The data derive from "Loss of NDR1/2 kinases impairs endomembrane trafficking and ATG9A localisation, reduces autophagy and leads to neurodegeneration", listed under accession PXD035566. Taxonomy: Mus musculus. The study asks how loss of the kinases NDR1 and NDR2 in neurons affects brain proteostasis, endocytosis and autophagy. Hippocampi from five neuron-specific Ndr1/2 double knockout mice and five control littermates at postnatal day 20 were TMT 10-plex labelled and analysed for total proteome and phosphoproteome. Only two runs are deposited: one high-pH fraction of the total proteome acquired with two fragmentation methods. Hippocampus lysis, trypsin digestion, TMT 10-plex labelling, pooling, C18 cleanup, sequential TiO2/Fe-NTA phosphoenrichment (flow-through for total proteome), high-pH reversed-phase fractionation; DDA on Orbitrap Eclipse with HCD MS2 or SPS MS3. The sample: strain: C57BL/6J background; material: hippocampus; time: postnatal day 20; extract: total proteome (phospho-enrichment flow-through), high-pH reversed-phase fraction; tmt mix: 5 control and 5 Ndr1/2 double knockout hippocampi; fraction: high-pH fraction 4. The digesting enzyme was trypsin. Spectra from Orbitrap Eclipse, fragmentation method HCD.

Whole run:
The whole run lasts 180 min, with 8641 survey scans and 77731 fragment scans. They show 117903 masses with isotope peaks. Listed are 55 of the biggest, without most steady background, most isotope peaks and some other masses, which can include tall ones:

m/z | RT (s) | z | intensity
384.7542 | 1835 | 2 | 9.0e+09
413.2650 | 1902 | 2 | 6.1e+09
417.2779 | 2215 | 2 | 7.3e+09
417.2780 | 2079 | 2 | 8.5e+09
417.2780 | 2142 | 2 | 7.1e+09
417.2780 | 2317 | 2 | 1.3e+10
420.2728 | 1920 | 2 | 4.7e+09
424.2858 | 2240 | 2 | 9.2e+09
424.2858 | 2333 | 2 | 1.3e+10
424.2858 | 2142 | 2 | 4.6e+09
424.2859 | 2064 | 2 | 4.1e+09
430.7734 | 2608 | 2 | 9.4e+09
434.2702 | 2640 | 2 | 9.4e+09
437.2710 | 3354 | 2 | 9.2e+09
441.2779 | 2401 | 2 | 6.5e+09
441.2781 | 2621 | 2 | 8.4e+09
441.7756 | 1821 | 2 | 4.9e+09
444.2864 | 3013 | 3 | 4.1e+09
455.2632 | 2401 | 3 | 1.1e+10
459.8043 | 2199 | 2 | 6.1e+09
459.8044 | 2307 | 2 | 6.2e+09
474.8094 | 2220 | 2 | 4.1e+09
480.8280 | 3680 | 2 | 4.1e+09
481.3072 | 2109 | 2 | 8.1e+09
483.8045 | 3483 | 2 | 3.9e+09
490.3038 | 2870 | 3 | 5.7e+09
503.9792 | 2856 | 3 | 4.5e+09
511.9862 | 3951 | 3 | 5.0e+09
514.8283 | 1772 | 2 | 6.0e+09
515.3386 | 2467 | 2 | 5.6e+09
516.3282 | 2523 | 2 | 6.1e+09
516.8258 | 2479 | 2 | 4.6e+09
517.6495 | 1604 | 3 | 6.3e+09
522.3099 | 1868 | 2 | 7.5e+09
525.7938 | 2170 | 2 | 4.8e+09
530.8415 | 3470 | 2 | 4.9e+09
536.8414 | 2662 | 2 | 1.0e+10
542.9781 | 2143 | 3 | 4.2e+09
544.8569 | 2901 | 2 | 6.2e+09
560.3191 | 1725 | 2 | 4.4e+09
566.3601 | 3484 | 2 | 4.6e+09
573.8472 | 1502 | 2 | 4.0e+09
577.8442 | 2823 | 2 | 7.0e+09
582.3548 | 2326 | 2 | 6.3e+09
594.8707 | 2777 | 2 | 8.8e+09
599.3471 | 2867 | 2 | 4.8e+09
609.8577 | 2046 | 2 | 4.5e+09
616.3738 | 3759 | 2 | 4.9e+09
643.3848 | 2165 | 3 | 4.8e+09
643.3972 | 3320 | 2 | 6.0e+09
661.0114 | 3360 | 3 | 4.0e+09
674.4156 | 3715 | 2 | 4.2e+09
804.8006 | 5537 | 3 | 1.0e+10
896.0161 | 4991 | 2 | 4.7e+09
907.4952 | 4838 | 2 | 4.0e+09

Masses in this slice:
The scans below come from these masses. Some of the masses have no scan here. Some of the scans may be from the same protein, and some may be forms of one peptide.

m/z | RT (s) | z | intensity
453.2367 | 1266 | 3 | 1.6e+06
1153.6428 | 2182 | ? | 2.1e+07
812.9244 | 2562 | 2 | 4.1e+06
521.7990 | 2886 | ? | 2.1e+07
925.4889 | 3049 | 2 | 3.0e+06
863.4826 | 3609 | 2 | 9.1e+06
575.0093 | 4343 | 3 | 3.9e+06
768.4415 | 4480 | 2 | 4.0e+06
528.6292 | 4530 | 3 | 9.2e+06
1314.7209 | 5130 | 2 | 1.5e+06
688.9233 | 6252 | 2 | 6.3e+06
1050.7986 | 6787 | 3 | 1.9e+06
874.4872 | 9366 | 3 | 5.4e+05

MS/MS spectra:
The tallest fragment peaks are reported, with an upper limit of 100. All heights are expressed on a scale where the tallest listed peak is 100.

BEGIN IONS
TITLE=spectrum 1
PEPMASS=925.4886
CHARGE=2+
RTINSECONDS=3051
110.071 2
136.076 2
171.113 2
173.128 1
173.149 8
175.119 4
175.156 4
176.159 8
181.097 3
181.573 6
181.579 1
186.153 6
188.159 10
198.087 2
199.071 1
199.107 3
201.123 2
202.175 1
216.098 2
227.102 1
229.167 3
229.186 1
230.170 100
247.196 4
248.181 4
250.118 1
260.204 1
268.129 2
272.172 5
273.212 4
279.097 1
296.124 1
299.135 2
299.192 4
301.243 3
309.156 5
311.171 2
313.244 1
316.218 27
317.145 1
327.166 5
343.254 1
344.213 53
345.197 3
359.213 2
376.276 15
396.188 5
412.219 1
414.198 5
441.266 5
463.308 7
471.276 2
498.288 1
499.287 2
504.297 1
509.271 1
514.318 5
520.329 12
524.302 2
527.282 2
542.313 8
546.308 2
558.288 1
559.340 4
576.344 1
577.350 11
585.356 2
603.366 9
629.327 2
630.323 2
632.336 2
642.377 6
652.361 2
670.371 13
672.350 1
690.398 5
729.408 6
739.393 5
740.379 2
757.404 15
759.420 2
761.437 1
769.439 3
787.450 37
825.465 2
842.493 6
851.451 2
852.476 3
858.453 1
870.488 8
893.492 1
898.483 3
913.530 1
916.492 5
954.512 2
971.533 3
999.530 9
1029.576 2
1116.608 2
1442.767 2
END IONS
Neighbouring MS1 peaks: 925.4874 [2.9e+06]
Peak annotations: 230.17 is whole tag, 344.21 is b1, 787.45 is y6-64, 316.22 is a1, 757.40 is b5, 376.28 is y1, 670.37 is b4, 520.33 is y3, 999.53 is b7, 603.37 is y4-64, 542.31 is b3, 870.49 is b6, 463.31 is y2, 729.41 is a5, 842.49 is a6, 642.38 is a4, 309.16 is internal-PTQ-18, 441.27 is b2, 327.17 is internal-PTQ, 414.20 is internal-PTQS, 739.39 is b5-18, 690.40 is y5-64, 514.32 is a3, 916.49 is prec-18^2, 971.53 is a7, 852.48 is b6-18, 1442.77 is y12-64, 1116.61 is y9-64, 299.14 is internal-TQS-18, 652.36 is b4-18, 740.38 is b5-17, 1029.58 is y8-64, 527.28 is internal-PTQSL, 524.30 is b3-18, 851.45 is y6, 317.15 is internal-TQS, 893.49 is prec-64^2
ID: (+229.16)-NPTQSLEPSM(+15.99)GSK(+229.16) - secure
From: Isoform 2 of Protein FAM171B (Fam171b, Q14CH0-2) (or a close relative)

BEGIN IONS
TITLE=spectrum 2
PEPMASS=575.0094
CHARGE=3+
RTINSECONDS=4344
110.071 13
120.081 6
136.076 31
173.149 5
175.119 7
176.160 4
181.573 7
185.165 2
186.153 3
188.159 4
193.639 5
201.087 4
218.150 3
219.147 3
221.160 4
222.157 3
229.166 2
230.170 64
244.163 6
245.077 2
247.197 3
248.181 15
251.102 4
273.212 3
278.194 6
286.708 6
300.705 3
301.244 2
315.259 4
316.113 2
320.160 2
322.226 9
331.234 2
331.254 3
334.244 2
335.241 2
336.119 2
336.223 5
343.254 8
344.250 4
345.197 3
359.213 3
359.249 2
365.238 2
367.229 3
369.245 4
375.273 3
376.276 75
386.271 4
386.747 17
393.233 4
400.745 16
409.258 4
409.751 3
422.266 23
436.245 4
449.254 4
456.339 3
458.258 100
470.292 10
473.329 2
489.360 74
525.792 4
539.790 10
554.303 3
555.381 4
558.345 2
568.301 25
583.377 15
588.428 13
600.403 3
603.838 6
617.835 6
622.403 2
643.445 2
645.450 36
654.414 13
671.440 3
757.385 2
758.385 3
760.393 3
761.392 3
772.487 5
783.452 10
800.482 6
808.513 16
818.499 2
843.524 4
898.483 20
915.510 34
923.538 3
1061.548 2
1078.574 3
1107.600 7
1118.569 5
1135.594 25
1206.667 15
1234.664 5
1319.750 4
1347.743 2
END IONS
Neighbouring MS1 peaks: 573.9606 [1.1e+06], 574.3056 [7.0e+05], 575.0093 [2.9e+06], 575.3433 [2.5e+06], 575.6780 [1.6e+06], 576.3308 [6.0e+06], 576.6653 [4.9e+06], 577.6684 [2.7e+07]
Peak annotations: 458.26 is b6^2, 376.28 is y1, 489.36 is y2, 230.17 is whole tag, 645.45 is y4, 915.51 is b6, 136.08 is Imm-Y, 568.30 is b8^2, 1135.59 is b8, 898.48 is b6-17, 808.51 is y5, 400.75 is b5^2, 583.38 is b3-17, 1206.67 is a9, 654.41 is b4-17, 588.43 is y3, 783.45 is b5-17, 539.79 is b7^2, 470.29 is b2-17, 1107.60 is a8, 244.16 is b2^2, 800.48 is b5, 617.84 is b9^2, 1234.66 is b9, 1118.57 is b8-17, 772.49 is a5, 336.22 is b4^2, 193.64 is b1^2, 449.25 is b6-18^2, 386.27 is b1, 201.09 is internal-AQ(+0.98), 1319.75 is y10-18, 923.54 is y6, 671.44 is b4, 300.71 is b3^2, 1078.57 is b7, 600.40 is b3, 1061.55 is b7-17, 643.45 is a4, 245.08 is internal-Q(+0.98)D, 336.12 is internal-DYG, 316.11 is internal-AQ(+0.98)D, 359.25 is y1-17, 320.16 is internal-YGV, 1347.74 is b10
ID: (+229.16)-RTIAQ(+0.98)DYGVLK(+229.16) - secure
From: Peroxiredoxin-1 (Prdx1, P35700)

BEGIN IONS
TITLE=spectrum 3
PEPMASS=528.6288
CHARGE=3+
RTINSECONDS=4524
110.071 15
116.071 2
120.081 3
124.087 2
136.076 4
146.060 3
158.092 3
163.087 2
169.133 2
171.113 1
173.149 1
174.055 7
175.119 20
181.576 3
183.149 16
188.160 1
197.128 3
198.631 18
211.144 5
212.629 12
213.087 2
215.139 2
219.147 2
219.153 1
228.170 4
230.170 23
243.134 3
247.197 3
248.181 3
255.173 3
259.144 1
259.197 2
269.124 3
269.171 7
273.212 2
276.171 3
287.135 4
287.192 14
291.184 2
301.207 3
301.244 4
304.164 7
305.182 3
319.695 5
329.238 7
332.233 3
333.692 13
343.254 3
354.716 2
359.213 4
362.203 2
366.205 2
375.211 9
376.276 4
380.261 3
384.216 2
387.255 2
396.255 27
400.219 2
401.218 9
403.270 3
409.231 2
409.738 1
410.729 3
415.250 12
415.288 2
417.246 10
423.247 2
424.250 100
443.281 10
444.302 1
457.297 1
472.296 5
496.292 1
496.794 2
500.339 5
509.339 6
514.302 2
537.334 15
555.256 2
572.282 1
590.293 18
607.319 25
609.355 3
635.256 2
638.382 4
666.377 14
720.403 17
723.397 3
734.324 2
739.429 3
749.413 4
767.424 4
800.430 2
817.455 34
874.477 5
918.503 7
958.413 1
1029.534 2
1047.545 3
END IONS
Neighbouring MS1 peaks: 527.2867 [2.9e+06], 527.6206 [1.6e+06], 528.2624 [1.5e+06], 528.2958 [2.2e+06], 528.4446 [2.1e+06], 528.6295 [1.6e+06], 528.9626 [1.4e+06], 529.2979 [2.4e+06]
Peak annotations: 424.25 is b2, 817.46 is y6, 396.26 is a2, 607.32 is y4, 230.17 is whole tag, 175.12 is y1, 590.29 is y4-17, 720.40 is y5, 183.15 is internal-PI-28, 537.33 is b3, 110.07 is Imm-H, 666.38 is b4, 287.19 is b1, 333.69 is b4^2, 212.63 is b2^2, 417.25 is y3, 401.22 is internal-PIW(+3.99), 375.21 is b5-18^2, 269.17 is b3^2, 918.50 is y7, 304.16 is y2, 509.34 is a3, 211.14 is internal-PI, 287.14 is y2-17, 749.41 is b5-18, 638.38 is a4, 767.42 is b5, 1047.55 is y8, 739.43 is a5, 243.13 is internal-LE, 158.09 is y1-17, 259.20 is a1, 215.14 is internal-LE-28, 384.22 is b5^2, 409.23 is y6^2, 400.22 is y3-17, 800.43 is y6-17, 514.30 is internal-PIW(+3.99)I, 1029.53 is y8-18
ID: (+229.16)-GHLETPIW(+3.99)IER - probable
From: Neutral alpha-glucosidase AB (Ganab, Q8BHN3)

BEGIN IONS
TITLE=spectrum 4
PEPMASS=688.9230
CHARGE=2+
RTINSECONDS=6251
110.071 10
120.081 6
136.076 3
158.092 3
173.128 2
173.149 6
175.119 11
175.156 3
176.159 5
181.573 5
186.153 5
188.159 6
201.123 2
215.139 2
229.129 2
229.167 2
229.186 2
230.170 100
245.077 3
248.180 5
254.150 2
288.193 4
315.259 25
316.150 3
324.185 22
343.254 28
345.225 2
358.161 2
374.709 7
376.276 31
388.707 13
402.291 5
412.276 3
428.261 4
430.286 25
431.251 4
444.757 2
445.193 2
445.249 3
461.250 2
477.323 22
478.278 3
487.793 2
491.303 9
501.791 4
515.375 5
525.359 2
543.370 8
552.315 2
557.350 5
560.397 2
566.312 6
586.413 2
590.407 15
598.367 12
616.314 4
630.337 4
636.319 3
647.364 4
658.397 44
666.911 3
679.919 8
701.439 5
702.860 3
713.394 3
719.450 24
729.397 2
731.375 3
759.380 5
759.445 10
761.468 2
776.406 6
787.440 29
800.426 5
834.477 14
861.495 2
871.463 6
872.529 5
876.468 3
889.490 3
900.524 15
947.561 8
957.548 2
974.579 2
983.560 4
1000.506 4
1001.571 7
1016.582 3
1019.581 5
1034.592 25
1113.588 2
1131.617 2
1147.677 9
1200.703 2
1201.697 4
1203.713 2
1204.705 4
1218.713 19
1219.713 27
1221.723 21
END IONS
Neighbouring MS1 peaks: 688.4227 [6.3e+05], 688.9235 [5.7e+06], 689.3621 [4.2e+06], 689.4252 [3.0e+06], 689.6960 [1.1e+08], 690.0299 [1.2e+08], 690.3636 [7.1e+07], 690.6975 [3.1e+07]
Peak annotations: 230.17 is whole tag, 658.40 is b4, 376.28 is y1, 787.44 is b5, 343.25 is b1, 430.29 is b2, 315.26 is a1, 1034.59 is y7, 719.45 is y4, 477.32 is y2, 900.52 is b6, 590.41 is y3, 834.48 is y5, 759.45 is a5, 543.37 is b3, 947.56 is y6, 679.92 is prec-18^2, 1001.57 is b7, 402.29 is a2, 515.38 is a3, 872.53 is a6, 701.44 is y4-18, 983.56 is b7-18, 316.15 is internal-SLD, 245.08 is internal-DE, 412.28 is b2-18, 1016.58 is y7-18, 358.16 is internal-LDE, 445.19 is internal-SLDE, 525.36 is b3-18, 201.12 is internal-SL, 173.13 is internal-SL-28, 215.14 is internal-LT
ID: (+229.16)-LSLDELTK(+229.16) - secure
From: Ubiquitin carboxyl-terminal hydrolase 24 (Usp24, B1AY13)
Likely co-fragmented peptide: (+229.16)-AAEDLFVNIR [z=2] - 175.12 is y1, 616.31 is b4, 729.40 is b5, 761.47 is y6, 876.47 is b6

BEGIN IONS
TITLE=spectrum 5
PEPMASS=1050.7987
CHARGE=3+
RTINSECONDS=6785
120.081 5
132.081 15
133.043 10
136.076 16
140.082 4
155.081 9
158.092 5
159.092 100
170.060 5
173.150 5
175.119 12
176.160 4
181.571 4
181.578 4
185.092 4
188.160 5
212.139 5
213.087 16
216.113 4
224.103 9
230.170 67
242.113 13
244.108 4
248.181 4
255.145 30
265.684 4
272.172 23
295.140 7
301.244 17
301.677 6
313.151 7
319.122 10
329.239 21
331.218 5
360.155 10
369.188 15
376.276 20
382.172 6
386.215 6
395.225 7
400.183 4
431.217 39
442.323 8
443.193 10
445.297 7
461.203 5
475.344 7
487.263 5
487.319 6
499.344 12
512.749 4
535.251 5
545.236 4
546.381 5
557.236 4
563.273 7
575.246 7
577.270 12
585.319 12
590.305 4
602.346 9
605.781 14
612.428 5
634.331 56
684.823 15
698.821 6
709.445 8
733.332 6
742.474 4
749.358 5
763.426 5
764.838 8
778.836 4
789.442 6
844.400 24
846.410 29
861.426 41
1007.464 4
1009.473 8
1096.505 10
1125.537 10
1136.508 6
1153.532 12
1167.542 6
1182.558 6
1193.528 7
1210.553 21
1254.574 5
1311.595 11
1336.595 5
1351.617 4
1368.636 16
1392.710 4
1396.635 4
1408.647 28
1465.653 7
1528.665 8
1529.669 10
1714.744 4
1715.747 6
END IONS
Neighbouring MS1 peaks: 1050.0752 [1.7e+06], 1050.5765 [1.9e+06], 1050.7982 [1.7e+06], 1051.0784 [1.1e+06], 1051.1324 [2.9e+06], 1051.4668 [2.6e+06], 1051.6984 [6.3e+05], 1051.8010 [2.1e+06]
Peak annotations: 159.09 is Imm-W, 230.17 is whole tag, 634.33 is y5, 861.43 is b6, 431.22 is b6^2, 255.15 is y2-17, 846.41 is y7, 1408.65 is y13, 844.40 is b6-17, 272.17 is y2, 1210.55 is b9, 1368.64 is a10, 213.09 is internal-PD, 136.08 is Imm-Y, 369.19 is y3-17, 605.78 is b9^2, 242.11 is internal-PGS, 1153.53 is b8, 175.12 is y1, 585.32 is b3-17, 577.27 is b8^2, 1311.60 is y12, 1096.51 is y9, 133.04 is Imm-C(cam), 360.16 is internal-PDF, 1125.54 is a8, 155.08 is internal-PG, 602.35 is b3, 224.10 is internal-PGS-18, 1009.47 is y8, 295.14 is internal-TNP-18, 1193.53 is b9-17, 575.25 is internal-PDFTN, 313.15 is internal-TNP, 1136.51 is b8-17, 487.32 is b2, 386.22 is y3, 1167.54 is y10, 1182.56 is a9, 698.82 is b10^2, 301.68 is b3^2, 487.26 is y4, 749.36 is y6, 158.09 is y1-17, 331.22 is b1, 120.08 is Imm-F, 1254.57 is y11, 461.20 is internal-PDFT, 778.84 is b11^2, 1396.64 is b10, 1007.46 is b7-17, 400.18 is internal-PGSAS, 185.09 is internal-PD-28, 512.75 is b7^2, 216.11 is internal-GW-28, 244.11 is internal-GW
ID: (+229.16)-TRDGSDYEGWC(+57.02)WPGSASYPDFTNPR - secure
From: Neutral alpha-glucosidase AB (Ganab, Q8BHN3)
Likely co-fragmented peptide: (+229.16)-VIGIEC(+57.02)SSISDYAVK(+229.16) [z=2] - 376.28 is y1, 442.32 is b2, 475.34 is y2, 499.34 is b3, 546.38 is y3, 612.43 is b4, 709.45 is y4

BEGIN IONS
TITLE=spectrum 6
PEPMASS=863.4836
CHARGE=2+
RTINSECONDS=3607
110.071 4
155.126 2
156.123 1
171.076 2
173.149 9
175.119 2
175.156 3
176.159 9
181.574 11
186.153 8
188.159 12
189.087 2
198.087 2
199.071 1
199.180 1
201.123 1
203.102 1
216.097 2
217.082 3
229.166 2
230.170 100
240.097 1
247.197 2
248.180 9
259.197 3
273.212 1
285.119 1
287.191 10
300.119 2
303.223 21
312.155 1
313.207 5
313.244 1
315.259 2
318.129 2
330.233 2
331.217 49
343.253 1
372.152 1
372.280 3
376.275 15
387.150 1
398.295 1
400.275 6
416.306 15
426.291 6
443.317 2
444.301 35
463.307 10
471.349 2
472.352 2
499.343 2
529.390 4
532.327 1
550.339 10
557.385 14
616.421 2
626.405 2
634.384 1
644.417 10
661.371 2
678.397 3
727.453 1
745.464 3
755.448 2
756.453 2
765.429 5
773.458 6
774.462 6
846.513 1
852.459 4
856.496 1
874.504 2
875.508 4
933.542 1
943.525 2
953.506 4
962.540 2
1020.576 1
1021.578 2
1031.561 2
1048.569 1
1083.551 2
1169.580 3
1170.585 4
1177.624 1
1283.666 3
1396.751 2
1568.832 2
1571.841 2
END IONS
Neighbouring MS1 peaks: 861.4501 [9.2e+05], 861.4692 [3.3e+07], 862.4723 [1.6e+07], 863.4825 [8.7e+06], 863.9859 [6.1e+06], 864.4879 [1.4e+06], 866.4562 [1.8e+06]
Peak annotations: 230.17 is whole tag, 331.22 is b1, 444.30 is b2, 303.22 is a1, 376.28 is y1, 416.31 is a2, 557.39 is b3, 550.34 is y3, 644.42 is b4, 463.31 is y2, 773.46 is b5, 426.29 is b2-18, 765.43 is y5, 953.51 is y7, 529.39 is a3, 852.46 is y6, 1170.59 is y9 iso1, 745.46 is a5, 678.40 is y4, 217.08 is internal-SE, 1169.58 is y9, 661.37 is y4-17, 874.50 is b6, 616.42 is a4, 189.09 is internal-TS, 943.53 is b7-18, 626.41 is b4-18, 318.13 is internal-SET, 755.45 is b5-18, 198.09 is internal-SQ-18, 216.10 is internal-SQ, 171.08 is internal-TS-18, 300.12 is internal-SET-18, 201.12 is internal-LS, 532.33 is y3-18, 846.51 is a6, 1048.57 is b8, 856.50 is b6-18, 1020.58 is a8, 199.07 is internal-SE-18
ID: (+229.16)-TLLSETSSQSSK(+229.16) - secure
From: Ubiquitin carboxyl-terminal hydrolase 24 (Usp24, B1AY13)

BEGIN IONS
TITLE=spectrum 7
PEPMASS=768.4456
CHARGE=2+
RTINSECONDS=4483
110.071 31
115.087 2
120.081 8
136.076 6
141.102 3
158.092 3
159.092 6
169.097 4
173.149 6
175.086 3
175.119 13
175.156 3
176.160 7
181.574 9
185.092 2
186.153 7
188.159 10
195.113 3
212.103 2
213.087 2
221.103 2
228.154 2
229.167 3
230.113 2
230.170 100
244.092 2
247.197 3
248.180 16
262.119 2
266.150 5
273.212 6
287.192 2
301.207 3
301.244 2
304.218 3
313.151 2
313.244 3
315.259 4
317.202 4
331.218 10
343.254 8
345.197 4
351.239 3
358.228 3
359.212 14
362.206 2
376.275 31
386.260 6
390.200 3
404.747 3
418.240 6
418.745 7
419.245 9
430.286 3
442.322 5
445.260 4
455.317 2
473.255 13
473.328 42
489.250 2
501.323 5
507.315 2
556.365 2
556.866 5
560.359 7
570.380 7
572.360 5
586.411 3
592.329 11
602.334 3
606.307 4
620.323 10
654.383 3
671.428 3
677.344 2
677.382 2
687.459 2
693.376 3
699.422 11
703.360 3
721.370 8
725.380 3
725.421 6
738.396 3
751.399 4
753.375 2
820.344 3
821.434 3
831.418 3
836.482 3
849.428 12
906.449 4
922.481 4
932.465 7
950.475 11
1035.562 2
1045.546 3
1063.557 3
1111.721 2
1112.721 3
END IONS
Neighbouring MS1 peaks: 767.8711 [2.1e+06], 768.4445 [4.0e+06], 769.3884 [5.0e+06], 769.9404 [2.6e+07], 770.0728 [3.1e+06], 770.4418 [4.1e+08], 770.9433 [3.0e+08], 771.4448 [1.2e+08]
Peak annotations: 230.17 is whole tag, 473.33 is y2, 376.28 is y1, 359.21 is b1, 473.26 is b2, 849.43 is b5, 592.33 is a3, 950.48 is b6, 331.22 is a1, 620.32 is b3, 120.08 is Imm-F, 721.37 is b4, 932.47 is b6-18, 445.26 is a2, 922.48 is a6, 821.43 is a5, 586.41 is y3, 1063.56 is b7, 1045.55 is b7-18, 703.36 is b4-18, 693.38 is a4, 831.42 is b5-18, 1035.56 is a7, 687.46 is y4, 455.32 is y2-18
ID: (+229.16)-ENFTQTLPK(+229.16) - secure
From: Isoform 2 of Protein FAM171B (Fam171b, Q14CH0-2) (or a close relative)

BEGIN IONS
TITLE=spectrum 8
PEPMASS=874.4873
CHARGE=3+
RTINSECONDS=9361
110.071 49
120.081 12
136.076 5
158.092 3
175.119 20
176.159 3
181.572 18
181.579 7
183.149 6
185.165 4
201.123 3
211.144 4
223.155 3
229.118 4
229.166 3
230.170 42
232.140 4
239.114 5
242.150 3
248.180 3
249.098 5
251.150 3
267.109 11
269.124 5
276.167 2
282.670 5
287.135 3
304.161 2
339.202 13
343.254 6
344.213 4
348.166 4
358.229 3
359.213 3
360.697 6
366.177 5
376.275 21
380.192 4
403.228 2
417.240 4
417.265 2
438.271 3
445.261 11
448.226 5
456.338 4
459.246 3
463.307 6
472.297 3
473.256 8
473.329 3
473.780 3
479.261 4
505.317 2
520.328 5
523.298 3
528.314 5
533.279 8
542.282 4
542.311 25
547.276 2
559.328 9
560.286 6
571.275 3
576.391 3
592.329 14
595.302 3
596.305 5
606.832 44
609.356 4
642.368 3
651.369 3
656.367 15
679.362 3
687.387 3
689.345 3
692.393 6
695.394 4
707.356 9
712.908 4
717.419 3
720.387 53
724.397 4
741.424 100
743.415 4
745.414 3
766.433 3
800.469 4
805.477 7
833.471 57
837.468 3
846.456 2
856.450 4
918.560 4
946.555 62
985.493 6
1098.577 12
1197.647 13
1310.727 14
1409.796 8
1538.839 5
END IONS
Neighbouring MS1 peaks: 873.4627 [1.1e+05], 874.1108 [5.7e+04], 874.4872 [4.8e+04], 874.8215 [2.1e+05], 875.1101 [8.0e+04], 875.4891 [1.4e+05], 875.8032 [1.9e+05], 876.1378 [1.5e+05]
Peak annotations: 741.42 is y6, 946.56 is b6, 833.47 is b5, 720.39 is b4, 110.07 is Imm-H, 606.83 is b8^2, 230.17 is whole tag, 542.31 is b7^2, 175.12 is y1, 656.37 is b9^2, 592.33 is b3, 1310.73 is y11, 1197.65 is y10, 339.20 is internal-PIQ, 1098.58 is y9, 120.08 is Imm-F, 445.26 is b2, 267.11 is internal-HE, 1409.80 is y12, 805.48 is a5, 692.39 is a4, 183.15 is internal-PI-28, 985.49 is y8, 366.18 is internal-HEV, 249.10 is internal-HE-18, 239.11 is internal-HE-28, 1538.84 is y13, 348.17 is internal-HEV-18, 229.12 is internal-EV, 211.14 is internal-PI, 724.40 is y6-17, 344.21 is b1, 712.91 is b10^2, 479.26 is internal-LHEV, 918.56 is a6, 856.45 is y7, 380.19 is internal-LHE, 438.27 is internal-PIQV, 251.15 is internal-LH, 158.09 is y1-17, 201.12 is internal-EV-28, 242.15 is internal-QL, 287.14 is y2-17, 223.16 is internal-LH-28, 403.23 is y3, 417.27 is a2, 304.16 is y2
ID: (+229.16)-NTFQLLHEVLVIEDPIQVER - secure
From: Ubiquitin carboxyl-terminal hydrolase 24 (Usp24, B1AY13)

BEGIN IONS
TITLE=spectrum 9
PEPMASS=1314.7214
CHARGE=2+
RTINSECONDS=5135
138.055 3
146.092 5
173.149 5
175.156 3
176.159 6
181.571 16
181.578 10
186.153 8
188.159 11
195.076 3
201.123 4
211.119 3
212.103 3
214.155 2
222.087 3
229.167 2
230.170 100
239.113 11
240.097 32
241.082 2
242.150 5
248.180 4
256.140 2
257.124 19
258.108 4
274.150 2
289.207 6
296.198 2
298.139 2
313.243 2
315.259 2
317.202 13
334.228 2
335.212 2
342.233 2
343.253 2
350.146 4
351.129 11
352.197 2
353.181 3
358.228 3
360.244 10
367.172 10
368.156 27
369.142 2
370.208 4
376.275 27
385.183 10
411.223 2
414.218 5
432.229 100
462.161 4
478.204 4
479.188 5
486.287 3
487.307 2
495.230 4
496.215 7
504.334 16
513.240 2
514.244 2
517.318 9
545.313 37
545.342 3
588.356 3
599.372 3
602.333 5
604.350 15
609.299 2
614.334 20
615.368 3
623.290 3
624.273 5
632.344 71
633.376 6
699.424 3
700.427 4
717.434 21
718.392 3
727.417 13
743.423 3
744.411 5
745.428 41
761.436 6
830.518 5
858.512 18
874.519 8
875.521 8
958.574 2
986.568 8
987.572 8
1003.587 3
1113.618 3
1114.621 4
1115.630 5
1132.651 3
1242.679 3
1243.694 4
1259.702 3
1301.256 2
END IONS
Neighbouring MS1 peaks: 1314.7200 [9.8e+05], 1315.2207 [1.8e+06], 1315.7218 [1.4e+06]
Peak annotations: 230.17 is whole tag, 432.23 is b2, 632.34 is b4, 745.43 is b5, 545.31 is b3, 240.10 is internal-QE-18, 376.28 is y1, 717.43 is a5, 614.33 is b4-18, 257.12 is internal-QQ, 858.51 is b6, 504.33 is y2, 604.35 is a4, 727.42 is b5-18, 317.20 is b1, 385.18 is internal-QQQ, 517.32 is a3, 987.57 is b7 iso1, 875.52 is y5 iso1, 874.52 is y5, 986.57 is b7, 289.21 is a1, 761.44 is y4, 633.38 is y3, 744.41 is y4-17, 242.15 is internal-IQ, 414.22 is b2-18, 830.52 is a6, 1115.63 is b8 iso1, 201.12 is internal-LS, 1114.62 is b8, 258.11 is internal-QE, 370.21 is internal-IQQ, 615.37 is y3-18, 1242.68 is b9, 1113.62 is y7-17, 743.42 is y4-18, 487.31 is y2-17, 958.57 is a7, 513.24 is internal-QQQQ, 214.16 is internal-IQ-28
ID: (+229.16)-SDLSLIQQQQQQQLQEQK(+229.16) - secure
From: Isoform 2 of Protein FAM171B (Fam171b, Q14CH0-2)

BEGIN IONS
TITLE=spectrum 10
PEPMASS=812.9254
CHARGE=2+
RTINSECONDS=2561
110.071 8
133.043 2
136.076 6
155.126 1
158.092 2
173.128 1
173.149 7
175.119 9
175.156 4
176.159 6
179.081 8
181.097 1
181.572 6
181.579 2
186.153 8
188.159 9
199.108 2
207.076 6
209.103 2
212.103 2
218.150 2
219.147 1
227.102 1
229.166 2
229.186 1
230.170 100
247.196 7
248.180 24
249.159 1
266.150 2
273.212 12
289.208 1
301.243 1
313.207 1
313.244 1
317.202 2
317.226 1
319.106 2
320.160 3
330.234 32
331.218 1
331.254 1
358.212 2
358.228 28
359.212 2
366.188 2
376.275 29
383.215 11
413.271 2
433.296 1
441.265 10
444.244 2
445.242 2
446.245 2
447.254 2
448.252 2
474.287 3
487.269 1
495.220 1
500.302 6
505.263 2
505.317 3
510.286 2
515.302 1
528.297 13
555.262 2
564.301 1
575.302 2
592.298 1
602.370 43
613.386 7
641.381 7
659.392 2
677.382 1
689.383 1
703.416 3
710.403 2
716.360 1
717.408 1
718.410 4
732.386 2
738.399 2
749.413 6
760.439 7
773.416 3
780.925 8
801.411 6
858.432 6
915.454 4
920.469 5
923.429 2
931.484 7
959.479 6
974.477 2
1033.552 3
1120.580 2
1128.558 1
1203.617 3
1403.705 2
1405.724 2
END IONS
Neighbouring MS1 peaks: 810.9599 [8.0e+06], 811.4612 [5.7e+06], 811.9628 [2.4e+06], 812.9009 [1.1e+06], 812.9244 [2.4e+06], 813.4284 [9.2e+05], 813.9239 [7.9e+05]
Peak annotations: 230.17 is whole tag, 602.37 is y3, 330.23 is a1, 376.28 is y1, 358.23 is b1, 528.30 is b3-64, 441.27 is b2-64, 780.93 is prec-64^2, 760.44 is y5, 641.38 is b4-64, 801.41 is b5-64, 858.43 is b6-64, 959.48 is b7-64, 920.47 is y6, 1033.55 is y7, 505.32 is y2, 1203.62 is y9-64, 703.42 is y4, 1120.58 is y8, 319.11 is internal-C(+57.02)GT, 505.26 is b2, 133.04 is Imm-C(cam), 592.30 is b3, 564.30 is a3
ID: (+229.16)-QM(+15.99)SLC(+57.02)GTPEK(+229.16) - secure
From: Ubiquitin carboxyl-terminal hydrolase 24 (Usp24, B1AY13)

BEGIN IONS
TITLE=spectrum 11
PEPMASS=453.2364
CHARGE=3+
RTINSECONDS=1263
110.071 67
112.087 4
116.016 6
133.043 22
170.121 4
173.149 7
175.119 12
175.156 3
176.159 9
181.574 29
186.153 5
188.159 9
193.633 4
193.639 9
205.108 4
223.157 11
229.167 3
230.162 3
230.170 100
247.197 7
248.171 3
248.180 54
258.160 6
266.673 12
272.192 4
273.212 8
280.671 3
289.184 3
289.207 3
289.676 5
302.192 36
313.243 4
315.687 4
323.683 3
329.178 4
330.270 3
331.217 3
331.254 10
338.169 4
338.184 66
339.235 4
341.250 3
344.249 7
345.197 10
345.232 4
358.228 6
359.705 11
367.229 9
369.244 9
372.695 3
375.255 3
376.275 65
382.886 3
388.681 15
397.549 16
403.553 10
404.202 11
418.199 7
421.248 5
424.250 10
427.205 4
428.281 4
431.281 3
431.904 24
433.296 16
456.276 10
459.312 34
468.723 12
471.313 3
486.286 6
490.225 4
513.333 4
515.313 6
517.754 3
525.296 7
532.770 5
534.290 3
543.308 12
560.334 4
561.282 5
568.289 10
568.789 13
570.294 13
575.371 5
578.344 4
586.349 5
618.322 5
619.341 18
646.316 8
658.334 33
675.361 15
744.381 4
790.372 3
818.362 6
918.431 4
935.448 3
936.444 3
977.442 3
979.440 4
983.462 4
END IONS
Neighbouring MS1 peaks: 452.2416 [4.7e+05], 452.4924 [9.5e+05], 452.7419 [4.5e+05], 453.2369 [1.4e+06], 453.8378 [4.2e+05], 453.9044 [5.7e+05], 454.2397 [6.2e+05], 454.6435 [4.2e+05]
Peak annotations: 230.17 is whole tag, 338.18 is b4^2, 376.28 is y1, 459.31 is y2-64, 658.33 is b4-17, 431.90 is prec-64^3, 133.04 is Imm-C(cam), 619.34 is y3-64, 675.36 is b4, 543.31 is b3-17, 456.28 is b2-17, 193.64 is b1^2, 418.20 is b5^2, 818.36 is b5-17, 112.09 is Imm-R-17, 560.33 is b3, 329.18 is b4-18^2, 918.43 is b6-64, 280.67 is b3^2
ID: (+229.16)-RSSDC(+57.02)M(+15.99)K(+229.16) - probable
From: Neutral alpha-glucosidase AB (Ganab, Q8BHN3)

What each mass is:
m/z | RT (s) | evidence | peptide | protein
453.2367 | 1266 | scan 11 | (+229.16)-RSSDC(+57.02)M(+15.99)K(+229.16) | Ganab
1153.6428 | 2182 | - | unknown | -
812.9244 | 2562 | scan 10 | (+229.16)-QM(+15.99)SLC(+57.02)GTPEK(+229.16) | Usp24
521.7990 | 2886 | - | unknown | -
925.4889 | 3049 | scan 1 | (+229.16)-NPTQSLEPSM(+15.99)GSK(+229.16) | Fam171b (or a close relative)
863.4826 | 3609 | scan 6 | (+229.16)-TLLSETSSQSSK(+229.16) | Usp24
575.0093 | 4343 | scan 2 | (+229.16)-RTIAQ(+0.98)DYGVLK(+229.16) | Prdx1
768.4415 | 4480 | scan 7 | (+229.16)-ENFTQTLPK(+229.16) | Fam171b (or a close relative)
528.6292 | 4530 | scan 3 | (+229.16)-GHLETPIW(+3.99)IER | Ganab
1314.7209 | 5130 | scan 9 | (+229.16)-SDLSLIQQQQQQQLQEQK(+229.16) | Fam171b
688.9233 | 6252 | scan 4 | (+229.16)-LSLDELTK(+229.16) | Usp24
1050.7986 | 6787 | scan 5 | (+229.16)-TRDGSDYEGWC(+57.02)WPGSASYPDFTNPR | Ganab
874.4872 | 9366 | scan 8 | (+229.16)-NTFQLLHEVLVIEDPIQVER | Usp24

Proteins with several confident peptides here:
- Scans 1, 7 and 9: 3 peptides of Isoform 2 of Protein FAM171B (Fam171b, Q14CH0-2). These scans cover residues 37-54, 475-487 and 575-583 of its 821 residues. 2 of the peptides could also come from a close relative.
- Scans 3, 5 and 11: 3 peptides of Neutral alpha-glucosidase AB (Ganab, Q8BHN3). These scans cover residues 492-516, 818-824 and 881-891 of its 944 residues.
- Scans 4, 6, 8 and 10: 4 peptides of Ubiquitin carboxyl-terminal hydrolase 24 (Usp24, B1AY13). These scans cover residues 467-474, 1126-1137, 1280-1289 and 2448-2467 of its 2617 residues.